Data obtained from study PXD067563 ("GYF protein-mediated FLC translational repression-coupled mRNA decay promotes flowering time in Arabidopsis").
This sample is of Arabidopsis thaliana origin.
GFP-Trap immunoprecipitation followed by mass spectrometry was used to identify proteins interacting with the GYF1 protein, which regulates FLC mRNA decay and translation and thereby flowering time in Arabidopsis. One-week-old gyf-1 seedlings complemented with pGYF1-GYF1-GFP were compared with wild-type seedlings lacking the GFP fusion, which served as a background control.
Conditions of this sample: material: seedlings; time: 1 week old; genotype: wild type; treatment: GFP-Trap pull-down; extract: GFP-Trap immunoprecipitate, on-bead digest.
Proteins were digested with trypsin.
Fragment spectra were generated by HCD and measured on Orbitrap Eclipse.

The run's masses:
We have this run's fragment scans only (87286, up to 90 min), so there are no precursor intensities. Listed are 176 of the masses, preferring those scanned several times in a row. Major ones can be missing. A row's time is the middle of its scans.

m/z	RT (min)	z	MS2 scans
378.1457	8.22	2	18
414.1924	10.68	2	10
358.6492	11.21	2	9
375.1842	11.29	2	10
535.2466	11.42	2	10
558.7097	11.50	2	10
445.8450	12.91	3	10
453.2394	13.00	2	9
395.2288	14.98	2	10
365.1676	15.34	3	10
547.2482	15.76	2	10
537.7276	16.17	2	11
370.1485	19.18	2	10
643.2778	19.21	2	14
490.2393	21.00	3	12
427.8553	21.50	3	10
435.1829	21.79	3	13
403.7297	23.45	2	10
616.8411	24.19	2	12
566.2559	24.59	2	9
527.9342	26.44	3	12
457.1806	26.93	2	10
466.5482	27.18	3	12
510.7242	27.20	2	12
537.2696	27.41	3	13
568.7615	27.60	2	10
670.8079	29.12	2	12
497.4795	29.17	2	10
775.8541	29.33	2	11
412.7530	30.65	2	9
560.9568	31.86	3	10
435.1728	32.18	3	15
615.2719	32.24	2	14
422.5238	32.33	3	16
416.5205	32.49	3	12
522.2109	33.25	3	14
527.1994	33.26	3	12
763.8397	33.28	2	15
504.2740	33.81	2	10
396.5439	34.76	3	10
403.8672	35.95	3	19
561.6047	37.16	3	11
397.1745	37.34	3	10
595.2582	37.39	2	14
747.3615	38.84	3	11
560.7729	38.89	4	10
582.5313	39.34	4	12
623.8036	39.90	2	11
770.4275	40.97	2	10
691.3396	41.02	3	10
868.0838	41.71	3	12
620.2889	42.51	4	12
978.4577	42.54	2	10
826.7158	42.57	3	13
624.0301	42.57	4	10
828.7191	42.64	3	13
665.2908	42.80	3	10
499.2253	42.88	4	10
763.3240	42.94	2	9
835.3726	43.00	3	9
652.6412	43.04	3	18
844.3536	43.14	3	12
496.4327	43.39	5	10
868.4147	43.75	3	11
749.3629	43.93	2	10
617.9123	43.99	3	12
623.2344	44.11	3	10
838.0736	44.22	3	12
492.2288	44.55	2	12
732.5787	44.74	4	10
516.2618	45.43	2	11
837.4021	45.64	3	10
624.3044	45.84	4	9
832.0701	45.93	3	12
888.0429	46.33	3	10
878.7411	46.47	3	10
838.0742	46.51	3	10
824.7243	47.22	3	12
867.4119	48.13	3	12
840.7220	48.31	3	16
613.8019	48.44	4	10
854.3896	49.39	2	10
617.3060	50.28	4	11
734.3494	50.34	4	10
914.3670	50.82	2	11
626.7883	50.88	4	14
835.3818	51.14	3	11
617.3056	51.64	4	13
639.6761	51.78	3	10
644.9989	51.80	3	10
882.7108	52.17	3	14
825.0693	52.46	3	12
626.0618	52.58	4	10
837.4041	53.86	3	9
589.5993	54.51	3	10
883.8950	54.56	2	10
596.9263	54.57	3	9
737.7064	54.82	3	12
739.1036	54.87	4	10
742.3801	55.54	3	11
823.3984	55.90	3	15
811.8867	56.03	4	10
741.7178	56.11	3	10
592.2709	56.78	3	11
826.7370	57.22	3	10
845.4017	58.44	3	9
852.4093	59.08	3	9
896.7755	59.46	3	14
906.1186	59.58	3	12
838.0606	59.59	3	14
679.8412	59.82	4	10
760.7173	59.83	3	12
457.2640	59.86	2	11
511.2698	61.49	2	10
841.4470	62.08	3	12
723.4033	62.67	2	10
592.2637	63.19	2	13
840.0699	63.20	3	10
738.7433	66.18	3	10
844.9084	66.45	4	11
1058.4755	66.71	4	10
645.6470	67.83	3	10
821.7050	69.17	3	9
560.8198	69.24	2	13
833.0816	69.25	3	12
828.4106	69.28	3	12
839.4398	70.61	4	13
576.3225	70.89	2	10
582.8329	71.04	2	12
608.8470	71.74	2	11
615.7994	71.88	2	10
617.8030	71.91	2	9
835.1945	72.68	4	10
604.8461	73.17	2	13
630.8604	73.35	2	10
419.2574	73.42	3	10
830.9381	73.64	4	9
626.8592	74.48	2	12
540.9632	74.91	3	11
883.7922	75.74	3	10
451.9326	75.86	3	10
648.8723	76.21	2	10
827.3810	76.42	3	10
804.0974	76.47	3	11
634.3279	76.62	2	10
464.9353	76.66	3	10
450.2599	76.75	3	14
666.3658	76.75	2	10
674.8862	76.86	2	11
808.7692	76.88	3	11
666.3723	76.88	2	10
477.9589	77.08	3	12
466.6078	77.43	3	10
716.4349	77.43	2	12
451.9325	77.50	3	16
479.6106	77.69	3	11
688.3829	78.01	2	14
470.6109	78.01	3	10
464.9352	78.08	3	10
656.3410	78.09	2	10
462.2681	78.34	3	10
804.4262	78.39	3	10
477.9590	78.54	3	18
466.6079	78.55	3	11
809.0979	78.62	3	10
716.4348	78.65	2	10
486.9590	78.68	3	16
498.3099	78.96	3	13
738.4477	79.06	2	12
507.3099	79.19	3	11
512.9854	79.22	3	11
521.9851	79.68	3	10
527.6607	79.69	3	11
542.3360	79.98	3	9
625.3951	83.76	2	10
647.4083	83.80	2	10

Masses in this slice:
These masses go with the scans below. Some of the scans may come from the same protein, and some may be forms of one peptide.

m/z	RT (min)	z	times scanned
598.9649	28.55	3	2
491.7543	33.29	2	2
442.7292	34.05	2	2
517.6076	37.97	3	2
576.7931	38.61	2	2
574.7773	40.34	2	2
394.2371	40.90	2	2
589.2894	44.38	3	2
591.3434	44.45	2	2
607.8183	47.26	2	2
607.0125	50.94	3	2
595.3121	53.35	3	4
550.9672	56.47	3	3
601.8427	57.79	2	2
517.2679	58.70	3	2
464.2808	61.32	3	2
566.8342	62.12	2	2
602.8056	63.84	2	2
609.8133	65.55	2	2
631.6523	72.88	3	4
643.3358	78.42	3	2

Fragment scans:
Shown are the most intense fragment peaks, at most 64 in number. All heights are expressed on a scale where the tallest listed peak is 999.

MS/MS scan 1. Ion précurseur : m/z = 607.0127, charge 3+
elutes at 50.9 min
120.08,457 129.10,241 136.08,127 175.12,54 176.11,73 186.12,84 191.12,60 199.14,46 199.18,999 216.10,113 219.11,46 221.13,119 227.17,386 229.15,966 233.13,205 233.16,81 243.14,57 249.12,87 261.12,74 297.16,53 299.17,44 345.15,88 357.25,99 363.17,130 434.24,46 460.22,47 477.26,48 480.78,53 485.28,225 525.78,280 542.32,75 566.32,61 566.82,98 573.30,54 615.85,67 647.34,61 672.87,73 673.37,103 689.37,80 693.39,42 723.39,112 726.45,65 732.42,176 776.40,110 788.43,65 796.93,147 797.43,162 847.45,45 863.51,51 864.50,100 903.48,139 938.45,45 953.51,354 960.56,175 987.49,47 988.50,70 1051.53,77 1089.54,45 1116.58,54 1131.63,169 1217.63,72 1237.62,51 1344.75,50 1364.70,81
Annotation: 229.15 y2+; 357.25 y3+; 542.32 y5+; 726.45 y7+; 863.51 y8+; 960.56 y9+; 480.78 y9++; 1131.63 y11+; 566.32 y11++; 615.85 y12++; 1344.75 y13+; 672.87 y13++; 723.39 y14++; 796.93 y15++; 227.17 b2+; 199.18 a2+; 216.10 int. TN; 221.13 int. FT-CO; 249.12 int. FT; 299.17 int. LGQ; 345.15 int. FTN-H2O; 363.17 int. FTN; 120.08 Imm-F; 673.37 y13++ isotope; 797.43 y15++ isotope
Top hit: IIFTNVGNPHALGQKPL, 99%
From: Glutamate--glyoxylate aminotransferase 1 (GGAT1, Q9LR30) (or a close relative)

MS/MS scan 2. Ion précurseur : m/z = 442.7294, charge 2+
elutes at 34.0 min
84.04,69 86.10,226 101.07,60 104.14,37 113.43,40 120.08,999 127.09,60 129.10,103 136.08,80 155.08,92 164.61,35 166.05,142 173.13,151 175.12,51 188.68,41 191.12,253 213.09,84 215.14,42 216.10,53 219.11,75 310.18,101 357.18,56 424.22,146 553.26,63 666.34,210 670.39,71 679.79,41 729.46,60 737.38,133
Annotation: 310.18 y2+; 424.22 y3+; 553.26 y4+; 666.34 y5+; 737.38 y6+; 219.11 b2+; 129.10 y1-H2O+; 191.12 a2+; 357.18 int. LEN; 84.04 Imm-E-H2O; 86.10 Imm-L/I; 120.08 Imm-F; 136.08 Imm-Y
Top hit: FALENYK, 99%
From: Probable voltage-gated potassium channel subunit beta (KAB1, O23016)

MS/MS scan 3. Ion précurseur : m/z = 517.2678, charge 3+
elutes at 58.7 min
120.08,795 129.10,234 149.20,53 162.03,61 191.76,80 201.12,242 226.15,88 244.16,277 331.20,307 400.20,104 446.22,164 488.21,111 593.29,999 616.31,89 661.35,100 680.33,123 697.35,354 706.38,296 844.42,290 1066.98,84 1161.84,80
Annotation: 244.16 y2+; 331.20 y3+; 446.22 y4+; 593.29 y5+; 706.38 y6+; 661.35 y11++; 697.35 b6+; 844.42 b7+; 129.10 y1-H2O+; 226.15 y2-H2O+; 201.12 a2+; 488.21 int. PENF; 120.08 Imm-F
Top hit: DLKPENFLFDSPK, 99%
From: Calcium-dependent protein kinase 11 (CPK11, Q39016)

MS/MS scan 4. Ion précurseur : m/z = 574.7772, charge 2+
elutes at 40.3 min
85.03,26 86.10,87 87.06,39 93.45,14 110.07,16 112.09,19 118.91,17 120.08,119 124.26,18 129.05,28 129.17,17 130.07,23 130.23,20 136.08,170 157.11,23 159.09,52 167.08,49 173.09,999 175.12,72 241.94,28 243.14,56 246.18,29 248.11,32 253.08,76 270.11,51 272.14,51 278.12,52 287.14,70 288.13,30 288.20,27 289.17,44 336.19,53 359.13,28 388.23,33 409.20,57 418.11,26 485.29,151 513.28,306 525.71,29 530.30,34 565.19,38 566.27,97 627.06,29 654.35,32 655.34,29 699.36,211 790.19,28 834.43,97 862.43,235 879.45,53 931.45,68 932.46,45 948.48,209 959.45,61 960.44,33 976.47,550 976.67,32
Annotation: 173.09 y2+; 287.14 y3+; 513.28 b4+; 699.36 b5+; 862.43 b6+; 976.47 b7+; 270.11 y3-NH3+; 959.45 b7-NH3+; 485.29 a4+; 834.43 a6+; 948.48 a7+; 566.27 precursor-NH3++; 278.12 int. YN; 86.10 Imm-L/I; 87.06 Imm-N; 112.09 Imm-R-NH3; 136.08 Imm-Y; 159.09 Imm-W
Top hit: RLQDWYNPG, 95%
From: Photosystem I chlorophyll a/b-binding protein 3-1, chloroplastic (LHCA3, Q9SY97)

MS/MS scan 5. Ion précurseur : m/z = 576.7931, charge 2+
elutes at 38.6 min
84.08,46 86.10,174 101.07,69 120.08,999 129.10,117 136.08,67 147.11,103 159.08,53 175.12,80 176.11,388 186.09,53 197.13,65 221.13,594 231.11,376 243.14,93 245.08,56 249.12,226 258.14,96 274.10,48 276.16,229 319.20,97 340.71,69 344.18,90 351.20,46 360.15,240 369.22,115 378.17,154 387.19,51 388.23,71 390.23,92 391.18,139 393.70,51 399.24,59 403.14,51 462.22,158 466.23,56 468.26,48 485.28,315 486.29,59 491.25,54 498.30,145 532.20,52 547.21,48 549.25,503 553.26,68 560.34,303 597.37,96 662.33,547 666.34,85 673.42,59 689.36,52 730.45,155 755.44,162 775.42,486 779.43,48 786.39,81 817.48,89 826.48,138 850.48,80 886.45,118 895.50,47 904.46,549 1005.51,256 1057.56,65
Annotation: 147.11 y1+; 276.16 y2+; 391.18 y3+; 462.22 y4+; 549.25 y5+; 662.33 y6+; 775.42 y7+; 904.46 y8+; 1005.51 y9+; 249.12 b2+; 378.17 b3+; 491.25 b4+; 129.10 y1-H2O+; 258.14 y2-H2O+; 886.45 y8-H2O+; 231.11 b2-H2O+; 360.15 b3-H2O+; 221.13 a2+; 159.08 int. SA; 245.08 int. DE; 274.10 int. SAD; 344.18 int. TEL; 387.19 int. LSAD; 403.14 int. SADE; 84.08 Imm-K-NH3; 86.10 Imm-L/I; 120.08 Imm-F
Top hit: FTELLSADEK, 99%
From: DJ-1 protein homolog E (DJ1E, Q9ZV19) (or a close relative)

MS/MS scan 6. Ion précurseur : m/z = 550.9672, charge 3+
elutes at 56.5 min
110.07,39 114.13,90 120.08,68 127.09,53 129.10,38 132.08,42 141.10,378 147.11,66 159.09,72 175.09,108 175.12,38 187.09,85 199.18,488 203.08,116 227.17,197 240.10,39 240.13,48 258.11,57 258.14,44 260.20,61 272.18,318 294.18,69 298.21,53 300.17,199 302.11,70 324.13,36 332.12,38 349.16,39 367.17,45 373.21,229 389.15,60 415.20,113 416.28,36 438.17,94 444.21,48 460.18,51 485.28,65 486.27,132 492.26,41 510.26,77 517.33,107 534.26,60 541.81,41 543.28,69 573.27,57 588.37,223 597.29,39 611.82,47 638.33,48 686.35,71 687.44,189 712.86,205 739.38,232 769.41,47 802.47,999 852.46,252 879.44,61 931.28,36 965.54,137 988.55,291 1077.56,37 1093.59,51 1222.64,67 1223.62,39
Annotation: 147.11 y1+; 373.21 y3+; 510.26 y4+; 638.33 y5+; 739.38 y6+; 852.46 y7+; 965.54 y8+; 1093.59 y9+; 1222.64 y10+; 611.82 y10++; 712.86 y12++; 769.41 y13++; 227.17 b2+; 298.21 b3+; 686.35 b6+; 129.10 y1-H2O+; 258.14 y2-H2O+; 492.26 y4-H2O+; 199.18 a2+; 332.12 int. AME; 367.17 int. TQH; 389.15 int. MEQ; 460.18 int. AMEQ; 110.07 Imm-H
Top hit: LLAMEQLLTQHPEK, 99%
From: Alpha,alpha-trehalose-phosphate synthase [UDP-forming] 5 (TPS5, O23617)
Probably co-isolated: IWDVATGVLK, 2+, precursor 551.32. Ions: 260.20 y2+; 300.17 b2+; 415.20 b3+; 416.28 y4+; 517.33 y5+; 588.37 y6+; 687.44 y7+; 802.47 y8+; 988.55 y9+

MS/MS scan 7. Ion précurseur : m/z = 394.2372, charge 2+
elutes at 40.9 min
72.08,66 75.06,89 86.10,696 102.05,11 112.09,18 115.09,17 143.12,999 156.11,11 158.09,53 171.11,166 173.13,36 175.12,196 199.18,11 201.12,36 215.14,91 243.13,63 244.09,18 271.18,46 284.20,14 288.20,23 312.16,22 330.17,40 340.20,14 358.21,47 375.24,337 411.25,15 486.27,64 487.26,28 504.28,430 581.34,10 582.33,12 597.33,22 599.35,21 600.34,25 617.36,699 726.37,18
Annotation: 175.12 y1+; 288.20 y2+; 375.24 y3+; 504.28 y4+; 617.36 y5+; 171.11 b2+; 284.20 b3+; 158.09 y1-NH3+; 271.18 y2-NH3+; 358.21 y3-NH3+; 486.27 y4-H2O+; 599.35 y5-H2O+; 600.34 y5-NH3+; 143.12 a2+; 173.13 int. SL-CO; 201.12 int. SL; 215.14 int. LE-CO; 243.13 int. LE; 312.16 int. LES-H2O; 330.17 int. LES; 86.10 Imm-L/I; 102.05 Imm-E; 112.09 Imm-R-NH3
Top hit: GILESLR, 98%
From: Glutamate--glyoxylate aminotransferase 1 (GGAT1, Q9LR30) (or a close relative)

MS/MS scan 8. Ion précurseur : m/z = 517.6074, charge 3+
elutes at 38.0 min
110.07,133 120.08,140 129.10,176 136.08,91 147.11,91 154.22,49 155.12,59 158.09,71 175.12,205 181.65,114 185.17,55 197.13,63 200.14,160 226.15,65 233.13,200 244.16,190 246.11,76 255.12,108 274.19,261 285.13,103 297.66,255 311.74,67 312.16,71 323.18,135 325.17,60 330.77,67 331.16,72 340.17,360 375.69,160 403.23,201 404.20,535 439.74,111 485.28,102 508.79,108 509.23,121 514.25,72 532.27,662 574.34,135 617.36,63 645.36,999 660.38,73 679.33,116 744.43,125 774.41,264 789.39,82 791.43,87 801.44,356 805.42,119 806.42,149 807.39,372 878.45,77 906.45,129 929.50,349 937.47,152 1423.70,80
Annotation: 175.12 y1+; 274.19 y2+; 403.23 y3+; 532.27 y4+; 645.36 y5+; 323.18 y5++; 744.43 y6+; 801.44 y7+; 929.50 y9+; 285.13 b2+; 509.23 b4+; 255.12 b4++; 679.33 b6+; 340.17 b6++; 375.69 b7++; 807.39 b8+; 404.20 b8++; 906.45 b9+; 158.09 y1-NH3+; 514.25 y4-H2O+; 246.11 b4-H2O++; 331.16 b6-H2O++; 110.07 Imm-H; 120.08 Imm-F
Top hit: HFHSLGAGVIEEVR, 99%
From: Oligouridylate-binding protein 1B (UBP1B, Q9LQI9)

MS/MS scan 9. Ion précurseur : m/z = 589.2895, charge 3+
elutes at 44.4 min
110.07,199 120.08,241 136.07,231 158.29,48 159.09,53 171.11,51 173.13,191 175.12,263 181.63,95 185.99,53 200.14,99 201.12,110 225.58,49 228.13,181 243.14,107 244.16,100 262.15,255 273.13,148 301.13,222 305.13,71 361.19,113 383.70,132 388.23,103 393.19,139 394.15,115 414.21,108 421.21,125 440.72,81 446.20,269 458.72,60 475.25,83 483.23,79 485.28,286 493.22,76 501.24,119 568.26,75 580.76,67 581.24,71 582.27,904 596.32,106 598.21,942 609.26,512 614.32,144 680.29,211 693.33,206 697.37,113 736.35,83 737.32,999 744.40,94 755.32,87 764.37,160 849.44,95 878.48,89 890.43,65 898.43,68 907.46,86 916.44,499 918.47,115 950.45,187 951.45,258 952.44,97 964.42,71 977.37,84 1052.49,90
Annotation: 175.12 y1+; 262.15 y2+; 446.20 y4+; 609.26 y5+; 305.13 y5++; 680.29 y6+; 737.32 y7+; 301.13 b2+; 414.21 b3+; 501.24 b4+; 614.32 b5+; 916.44 b9+; 458.72 b9++; 483.23 b4-H2O+; 596.32 b5-H2O+; 697.37 b6-H2O+; 421.21 b8-H2O++; 898.43 b9-H2O+; 273.13 a2+; 171.11 int. GL; 173.13 int. LS-CO; 201.12 int. LS; 228.13 int. GGL; 110.07 Imm-H; 136.07 Imm-Y
Top hit: HYLSLTSGGLGAYSD[Dehydrated]SR, 55% / HYLSLTSGGLGAYS[Dehydrated]DSR, 35%
These differ only in where the modification sits.
From: Glutamate--glyoxylate aminotransferase 1 (GGAT1, Q9LR30) (or a close relative)

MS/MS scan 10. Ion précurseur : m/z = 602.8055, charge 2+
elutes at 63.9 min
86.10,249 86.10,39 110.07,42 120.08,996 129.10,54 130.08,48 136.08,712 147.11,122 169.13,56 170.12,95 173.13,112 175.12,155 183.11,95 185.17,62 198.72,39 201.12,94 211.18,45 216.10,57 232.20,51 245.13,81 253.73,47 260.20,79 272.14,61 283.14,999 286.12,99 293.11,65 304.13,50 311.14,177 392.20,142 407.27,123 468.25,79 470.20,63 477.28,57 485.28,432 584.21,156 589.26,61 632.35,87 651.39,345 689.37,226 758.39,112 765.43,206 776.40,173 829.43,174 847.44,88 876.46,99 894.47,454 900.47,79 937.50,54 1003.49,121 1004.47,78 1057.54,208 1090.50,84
Annotation: 147.11 y1+; 260.20 y2+; 407.27 y3+; 651.39 y5+; 765.43 y6+; 894.47 y7+; 1057.54 y8+; 311.14 b2+; 129.10 y1-H2O+; 130.08 y1-NH3+; 876.46 y7-H2O+; 283.14 a2+; 245.13 int. PF; 293.11 int. YE; 392.20 int. PFF; 86.10 Imm-L/I; 120.08 Imm-F; 136.08 Imm-Y
Top hit: FYENPFFLK, 99%
From: mitogen-activated protein kinase kinase kinase (AT9943_LOCUS8293, A0A7G2ECS2)

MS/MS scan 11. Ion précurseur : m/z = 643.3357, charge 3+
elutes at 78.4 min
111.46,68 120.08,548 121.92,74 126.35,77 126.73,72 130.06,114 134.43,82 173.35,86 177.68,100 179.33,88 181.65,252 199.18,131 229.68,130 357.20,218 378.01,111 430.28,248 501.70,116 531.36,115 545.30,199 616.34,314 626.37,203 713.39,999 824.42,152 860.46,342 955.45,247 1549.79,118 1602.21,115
Annotation: 430.28 y4+; 545.30 y5+; 616.34 y6+; 713.39 y7+; 357.20 y7++; 860.46 y8+; 824.42 b8+; 955.45 b9+; 199.18 a2+; 120.08 Imm-F
Top hit: LLDDPNVGMLFPADAIAR, 45% / LLDDPNVGMIFPADAIAR, 45%
These differ only by I and L, which have the same mass.
From: Glutamate--glyoxylate aminotransferase 1 (GGAT1, Q9LR30) (or a close relative)

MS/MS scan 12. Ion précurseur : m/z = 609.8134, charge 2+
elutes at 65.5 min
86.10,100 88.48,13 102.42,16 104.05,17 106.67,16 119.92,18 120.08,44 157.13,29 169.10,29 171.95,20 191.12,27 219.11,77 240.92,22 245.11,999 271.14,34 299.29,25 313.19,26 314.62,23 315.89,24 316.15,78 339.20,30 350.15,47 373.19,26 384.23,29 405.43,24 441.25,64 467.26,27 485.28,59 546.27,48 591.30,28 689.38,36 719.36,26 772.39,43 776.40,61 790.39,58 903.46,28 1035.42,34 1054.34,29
Annotation: 245.11 y2+; 316.15 y3+; 219.11 b2+; 350.15 b3+; 591.30 b6+; 719.36 b8+; 790.39 b9+; 903.46 b10+; 772.39 b9-H2O+; 191.12 a2+; 169.10 int. AP; 271.14 int. AAGA; 313.19 int. LGAA; 86.10 Imm-L/I; 104.05 Imm-M; 120.08 Imm-F
Top hit: FAMLGAAGAIAPE, 99%
From: Photosystem I chlorophyll a/b-binding protein 3-1, chloroplastic (LHCA3, Q9SY97)

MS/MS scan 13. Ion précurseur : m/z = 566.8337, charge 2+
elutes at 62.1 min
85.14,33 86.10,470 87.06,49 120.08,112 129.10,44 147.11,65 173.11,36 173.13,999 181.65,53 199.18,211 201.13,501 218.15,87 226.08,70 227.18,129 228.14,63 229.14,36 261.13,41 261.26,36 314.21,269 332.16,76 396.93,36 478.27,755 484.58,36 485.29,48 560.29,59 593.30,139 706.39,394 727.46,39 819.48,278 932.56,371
Annotation: 147.11 y1+; 218.15 y2+; 478.27 y4+; 593.30 y5+; 706.39 y6+; 819.48 y7+; 932.56 y8+; 201.13 b2+; 314.21 b3+; 129.10 y1-H2O+; 173.13 a2+; 199.18 int. IL-CO; 227.18 int. IL; 261.13 int. PY; 332.16 int. PYA; 86.10 Imm-L/I
Top hit: SILLLDPYAK, 99%
From: Isoamylase 3, chloroplastic (ISA3, Q9M0S5)

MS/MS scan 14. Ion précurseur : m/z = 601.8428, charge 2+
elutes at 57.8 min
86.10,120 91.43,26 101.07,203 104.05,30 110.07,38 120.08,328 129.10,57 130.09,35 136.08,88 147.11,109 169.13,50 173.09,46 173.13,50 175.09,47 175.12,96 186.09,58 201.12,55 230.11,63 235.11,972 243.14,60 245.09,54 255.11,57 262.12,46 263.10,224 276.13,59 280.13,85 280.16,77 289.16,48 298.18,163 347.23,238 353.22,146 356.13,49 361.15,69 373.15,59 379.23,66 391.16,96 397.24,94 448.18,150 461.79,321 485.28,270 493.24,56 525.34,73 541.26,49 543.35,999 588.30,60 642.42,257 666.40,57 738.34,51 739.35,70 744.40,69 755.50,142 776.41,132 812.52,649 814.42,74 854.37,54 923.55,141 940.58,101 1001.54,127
Annotation: 147.11 y1+; 347.23 y3+; 543.35 y5+; 642.42 y6+; 755.50 y7+; 812.52 y8+; 940.58 y9+; 263.10 b2+; 391.16 b3+; 448.18 b4+; 129.10 y1-H2O+; 130.09 y1-NH3+; 525.34 y5-H2O+; 923.55 y9-NH3+; 461.79 y9-H2O++; 245.09 b2-H2O+; 373.15 b3-H2O+; 235.11 a2+; 173.13 int. VT-CO; 186.09 int. QG; 201.12 int. VT; 276.13 int. FQ; 280.16 int. PVT-H2O; 298.18 int. PVT; 397.24 int. VPVT; 86.10 Imm-L/I; 101.07 Imm-Q; 120.08 Imm-F
Top hit: DFQGLVPVTVK, 99%
From: Replication protein A 32 kDa subunit A (RPA2A, Q9ZQ19)

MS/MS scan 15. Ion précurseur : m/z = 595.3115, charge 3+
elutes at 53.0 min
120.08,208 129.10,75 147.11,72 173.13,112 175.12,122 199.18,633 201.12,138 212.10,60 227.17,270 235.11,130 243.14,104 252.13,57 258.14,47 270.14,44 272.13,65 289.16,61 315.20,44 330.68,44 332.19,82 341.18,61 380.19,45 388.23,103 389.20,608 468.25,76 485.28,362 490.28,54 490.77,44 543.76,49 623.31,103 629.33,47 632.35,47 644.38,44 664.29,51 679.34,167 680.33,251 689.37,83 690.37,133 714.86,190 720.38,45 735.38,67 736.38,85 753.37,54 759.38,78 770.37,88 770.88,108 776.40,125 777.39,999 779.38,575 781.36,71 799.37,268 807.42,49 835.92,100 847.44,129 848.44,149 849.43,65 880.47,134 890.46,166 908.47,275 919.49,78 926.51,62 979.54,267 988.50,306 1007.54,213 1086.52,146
Annotation: no ion series assigned
Top hit: none found

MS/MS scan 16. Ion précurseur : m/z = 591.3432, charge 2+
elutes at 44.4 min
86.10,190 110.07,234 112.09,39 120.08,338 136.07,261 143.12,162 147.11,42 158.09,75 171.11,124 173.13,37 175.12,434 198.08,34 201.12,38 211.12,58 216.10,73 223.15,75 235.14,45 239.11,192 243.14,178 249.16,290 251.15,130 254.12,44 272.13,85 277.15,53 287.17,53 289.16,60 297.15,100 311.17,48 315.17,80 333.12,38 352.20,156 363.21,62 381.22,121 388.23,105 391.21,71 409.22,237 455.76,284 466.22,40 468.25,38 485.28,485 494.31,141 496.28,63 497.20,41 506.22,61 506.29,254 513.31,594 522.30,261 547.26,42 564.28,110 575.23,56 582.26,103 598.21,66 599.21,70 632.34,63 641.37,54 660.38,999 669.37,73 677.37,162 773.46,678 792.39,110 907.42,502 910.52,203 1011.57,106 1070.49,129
Annotation: 175.12 y1+; 513.31 y4+; 660.38 y5+; 773.46 y6+; 910.52 y7+; 455.76 y7++; 1011.57 y8+; 506.29 y8++; 171.11 b2+; 409.22 b4+; 522.30 b5+; 669.37 b6+; 158.09 y1-NH3+; 496.28 y4-NH3+; 391.21 b4-H2O+; 143.12 a2+; 381.22 a4+; 494.31 a5+; 211.12 int. TH-CO; 223.15 int. HL-CO; 239.11 int. TH; 251.15 int. HL; 352.20 int. ITH; 86.10 Imm-L/I; 110.07 Imm-H; 112.09 Imm-R-NH3; 120.08 Imm-F
Top hit: GITHLFPIQR, 99%
From: DEAD-box ATP-dependent RNA helicase 3, chloroplastic (RH3, Q8L7S8)
Probably co-isolated: LYDDLNAGFR, 2+, precursor 592.29. Ions: 277.15 b2+; 564.28 y5+; 677.37 y6+; 792.39 y7+; 907.42 y8+; 1070.49 y9+

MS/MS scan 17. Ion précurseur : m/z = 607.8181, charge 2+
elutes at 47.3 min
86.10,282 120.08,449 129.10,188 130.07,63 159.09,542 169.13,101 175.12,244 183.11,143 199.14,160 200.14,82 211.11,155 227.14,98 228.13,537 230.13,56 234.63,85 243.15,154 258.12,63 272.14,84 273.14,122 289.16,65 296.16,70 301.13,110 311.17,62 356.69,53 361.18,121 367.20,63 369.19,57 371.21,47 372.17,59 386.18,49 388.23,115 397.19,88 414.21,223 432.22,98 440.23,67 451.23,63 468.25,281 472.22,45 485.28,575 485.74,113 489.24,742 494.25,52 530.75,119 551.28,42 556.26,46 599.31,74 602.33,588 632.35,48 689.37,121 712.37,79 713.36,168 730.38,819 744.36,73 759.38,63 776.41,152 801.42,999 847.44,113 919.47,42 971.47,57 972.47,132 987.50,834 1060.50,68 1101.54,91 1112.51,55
Annotation: 175.12 y1+; 361.18 y3+; 432.22 y4+; 489.24 y5+; 602.33 y6+; 730.38 y7+; 801.42 y8+; 987.50 y9+; 494.25 y9++; 1101.54 y10+; 551.28 y10++; 228.13 b2+; 414.21 b3+; 472.22 y5-NH3+; 712.37 y7-H2O+; 713.36 y7-NH3+; 356.69 y7-H2O++; 485.74 y9-NH3++; 211.11 b2-NH3+; 397.19 b3-NH3+; 200.14 a2+; 599.31 precursor-NH3++; 230.13 int. WA-CO; 258.12 int. WA; 273.14 int. NW-CO; 301.13 int. NW; 372.17 int. NWA; 386.18 int. WAQ; 86.10 Imm-L/I; 159.09 Imm-W
Top hit: LNWAQLGAGER, 99%
From: Polyadenylate-binding protein RBP45C (RBP45C, Q93W34)

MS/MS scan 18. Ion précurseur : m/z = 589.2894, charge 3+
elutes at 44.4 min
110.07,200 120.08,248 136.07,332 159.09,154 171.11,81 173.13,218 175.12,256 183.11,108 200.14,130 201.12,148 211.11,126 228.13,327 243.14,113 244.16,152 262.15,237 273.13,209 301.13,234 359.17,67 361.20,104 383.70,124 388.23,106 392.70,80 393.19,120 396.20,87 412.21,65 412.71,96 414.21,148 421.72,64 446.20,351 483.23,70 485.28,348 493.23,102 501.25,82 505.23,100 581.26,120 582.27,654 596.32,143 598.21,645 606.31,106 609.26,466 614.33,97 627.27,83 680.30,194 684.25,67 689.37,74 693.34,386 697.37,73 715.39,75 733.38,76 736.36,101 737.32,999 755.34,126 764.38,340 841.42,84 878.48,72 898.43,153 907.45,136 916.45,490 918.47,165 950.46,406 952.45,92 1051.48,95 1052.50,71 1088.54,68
Annotation: no ion series assigned
Top hit: none found

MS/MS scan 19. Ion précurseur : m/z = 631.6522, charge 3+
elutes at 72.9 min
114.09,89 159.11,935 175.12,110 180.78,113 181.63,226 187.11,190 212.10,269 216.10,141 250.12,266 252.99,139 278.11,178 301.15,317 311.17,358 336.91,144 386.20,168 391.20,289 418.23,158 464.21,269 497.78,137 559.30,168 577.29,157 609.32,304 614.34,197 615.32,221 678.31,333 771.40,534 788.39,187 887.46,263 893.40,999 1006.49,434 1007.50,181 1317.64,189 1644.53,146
Annotation: 418.23 y4+; 678.31 y6+; 893.40 y8+; 1006.49 y9+; 187.11 b2+; 301.15 b3+; 464.21 b4+; 577.29 b5+; 788.39 b7+; 887.46 b8+; 559.30 b5-H2O+; 159.11 a2+; 212.10 int. PN; 216.10 int. SQ; 250.12 int. NY-CO; 278.11 int. NY; 311.17 int. PNV; 391.20 int. NYL
Top hit: SVNYLPNVLSQMEAEAK, 99%
From: D-amino-acid transaminase, chloroplastic (DAAT, Q8L493)

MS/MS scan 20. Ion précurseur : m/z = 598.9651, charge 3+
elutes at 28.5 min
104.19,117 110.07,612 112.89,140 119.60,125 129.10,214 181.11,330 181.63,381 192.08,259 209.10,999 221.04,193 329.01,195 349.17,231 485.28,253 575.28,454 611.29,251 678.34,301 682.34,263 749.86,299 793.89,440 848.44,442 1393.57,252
Annotation: 349.17 y3+; 678.34 y6+; 848.44 y8+; 793.89 y15++; 575.28 y16+++; 209.10 b2+; 611.29 b6+; 682.34 b7+; 129.10 y1-H2O+; 749.86 y14-NH3++; 181.11 a2+; 110.07 Imm-H
Top hit: AHASMLAHQGLITDSDK, 90%
From: Argininosuccinate lyase, chloroplastic (At5g10920, Q9LEU8)

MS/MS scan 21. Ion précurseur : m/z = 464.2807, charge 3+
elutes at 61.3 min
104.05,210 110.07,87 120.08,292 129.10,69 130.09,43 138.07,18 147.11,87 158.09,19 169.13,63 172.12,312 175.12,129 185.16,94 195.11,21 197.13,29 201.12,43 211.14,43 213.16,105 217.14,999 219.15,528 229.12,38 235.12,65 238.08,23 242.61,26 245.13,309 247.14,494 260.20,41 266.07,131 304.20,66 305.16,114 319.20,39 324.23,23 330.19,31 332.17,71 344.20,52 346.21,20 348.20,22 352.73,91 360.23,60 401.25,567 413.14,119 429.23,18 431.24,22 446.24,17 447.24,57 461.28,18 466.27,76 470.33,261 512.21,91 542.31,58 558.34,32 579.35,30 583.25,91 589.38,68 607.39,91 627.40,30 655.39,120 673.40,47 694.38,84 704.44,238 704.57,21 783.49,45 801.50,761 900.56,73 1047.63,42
Annotation: 147.11 y1+; 260.20 y2+; 470.33 y4+; 607.39 y5+; 304.20 y5++; 704.44 y6+; 352.73 y6++; 801.50 y7+; 401.25 y7++; 900.56 y8+; 1047.63 y9+; 245.13 b2+; 344.20 b3+; 129.10 y1-H2O+; 130.09 y1-NH3+; 217.14 a2+; 169.13 int. VP-CO; 185.16 int. LV-CO; 195.11 int. PP; 197.13 int. VP; 211.14 int. PL; 213.16 int. LV; 219.15 int. VF-CO; 235.12 int. PH; 247.14 int. VF; 324.23 int. PLI; 332.17 int. PPH; 346.21 int. VFV; 348.20 int. HPL; 360.23 int. LVF; 431.24 int. VPPH; 461.28 int. HPLI; 542.31 int. PPHPL; 558.34 int. PHPLI; 655.39 int. PPHPLI; 104.05 Imm-M; 110.07 Imm-H; 120.08 Imm-F
Top hit: MLVFVPPHPLIK, 99%
From: Uracil phosphoribosyltransferase, chloroplastic (UPP, Q9M336)

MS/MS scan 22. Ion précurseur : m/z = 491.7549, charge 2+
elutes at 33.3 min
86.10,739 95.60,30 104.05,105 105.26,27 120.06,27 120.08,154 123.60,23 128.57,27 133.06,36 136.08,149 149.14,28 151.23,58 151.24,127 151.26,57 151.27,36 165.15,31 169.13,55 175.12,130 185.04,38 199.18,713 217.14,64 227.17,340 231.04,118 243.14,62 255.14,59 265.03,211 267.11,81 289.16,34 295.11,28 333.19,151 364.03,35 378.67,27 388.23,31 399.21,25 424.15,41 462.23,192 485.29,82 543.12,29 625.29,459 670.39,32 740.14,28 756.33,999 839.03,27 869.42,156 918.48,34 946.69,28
Annotation: 175.12 y1+; 333.19 y3+; 462.23 y4+; 625.29 y5+; 756.33 y6+; 378.67 y6++; 869.42 y7+; 227.17 b2+; 199.18 a2+; 267.11 int. MY-CO; 295.11 int. MY; 424.15 int. MYE; 86.10 Imm-L/I; 104.05 Imm-M; 136.08 Imm-Y
Top hit: LLMYEASR, 99%
From: Uracil phosphoribosyltransferase, chloroplastic (UPP, Q9M336)

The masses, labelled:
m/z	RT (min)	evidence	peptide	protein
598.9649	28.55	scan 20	AHASMLAHQGLITDSDK	At5g10920
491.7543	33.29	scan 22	LLMYEASR	UPP
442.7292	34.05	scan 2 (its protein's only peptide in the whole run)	FALENYK	KAB1 (rests on one peptide)
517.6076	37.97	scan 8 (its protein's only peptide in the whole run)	HFHSLGAGVIEEVR	UBP1B (rests on one peptide)
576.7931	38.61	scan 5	FTELLSADEK	DJ1E (or a close relative)
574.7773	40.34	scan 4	RLQDWYNPG	LHCA3
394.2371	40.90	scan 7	GILESLR	GGAT1 (or a close relative)
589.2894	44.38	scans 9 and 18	HYLSLTSGGLGAYSD[Dehydrated]SR (site uncertain)	GGAT1 (or a close relative)
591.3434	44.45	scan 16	GITHLFPIQR	RH3
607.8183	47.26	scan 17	LNWAQLGAGER	RBP45C
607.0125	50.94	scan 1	IIFTNVGNPHALGQKPL	GGAT1 (or a close relative)
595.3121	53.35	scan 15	unknown	-
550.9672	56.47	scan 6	LLAMEQLLTQHPEK	TPS5
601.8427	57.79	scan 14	DFQGLVPVTVK	RPA2A
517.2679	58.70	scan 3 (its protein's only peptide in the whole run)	DLKPENFLFDSPK	CPK11 (rests on one peptide)
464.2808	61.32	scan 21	MLVFVPPHPLIK	UPP
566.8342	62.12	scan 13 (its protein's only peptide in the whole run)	SILLLDPYAK	ISA3 (rests on one peptide)
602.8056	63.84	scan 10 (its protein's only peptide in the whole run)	FYENPFFLK	mitogen-activated protein kinase kinase kinase (A0A7G2ECS2) (rests on one peptide)
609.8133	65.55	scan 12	FAMLGAAGAIAPE	LHCA3
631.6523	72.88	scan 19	SVNYLPNVLSQMEAEAK	DAAT
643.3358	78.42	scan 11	LLDDPNVGMLFPADAIAR (I or L uncertain)	GGAT1 (or a close relative)

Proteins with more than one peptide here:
- Scans 1, 7, 9 and 11: 4 peptides of Glutamate--glyoxylate aminotransferase 1 (GGAT1, Q9LR30). These scans cover residues 40-56, 71-88, 91-107 and 358-364 of its 481 residues. Each could also come from a close relative.
- Scans 4 and 12: 2 peptides of Photosystem I chlorophyll a/b-binding protein 3-1, chloroplastic (LHCA3, Q9SY97). These scans cover residues 106-118 and 170-178 of its 273 residues.
- Scans 21 and 22: 2 peptides of Uracil phosphoribosyltransferase, chloroplastic (UPP, Q9M336). These scans cover residues 79-90 and 116-123 of its 296 residues.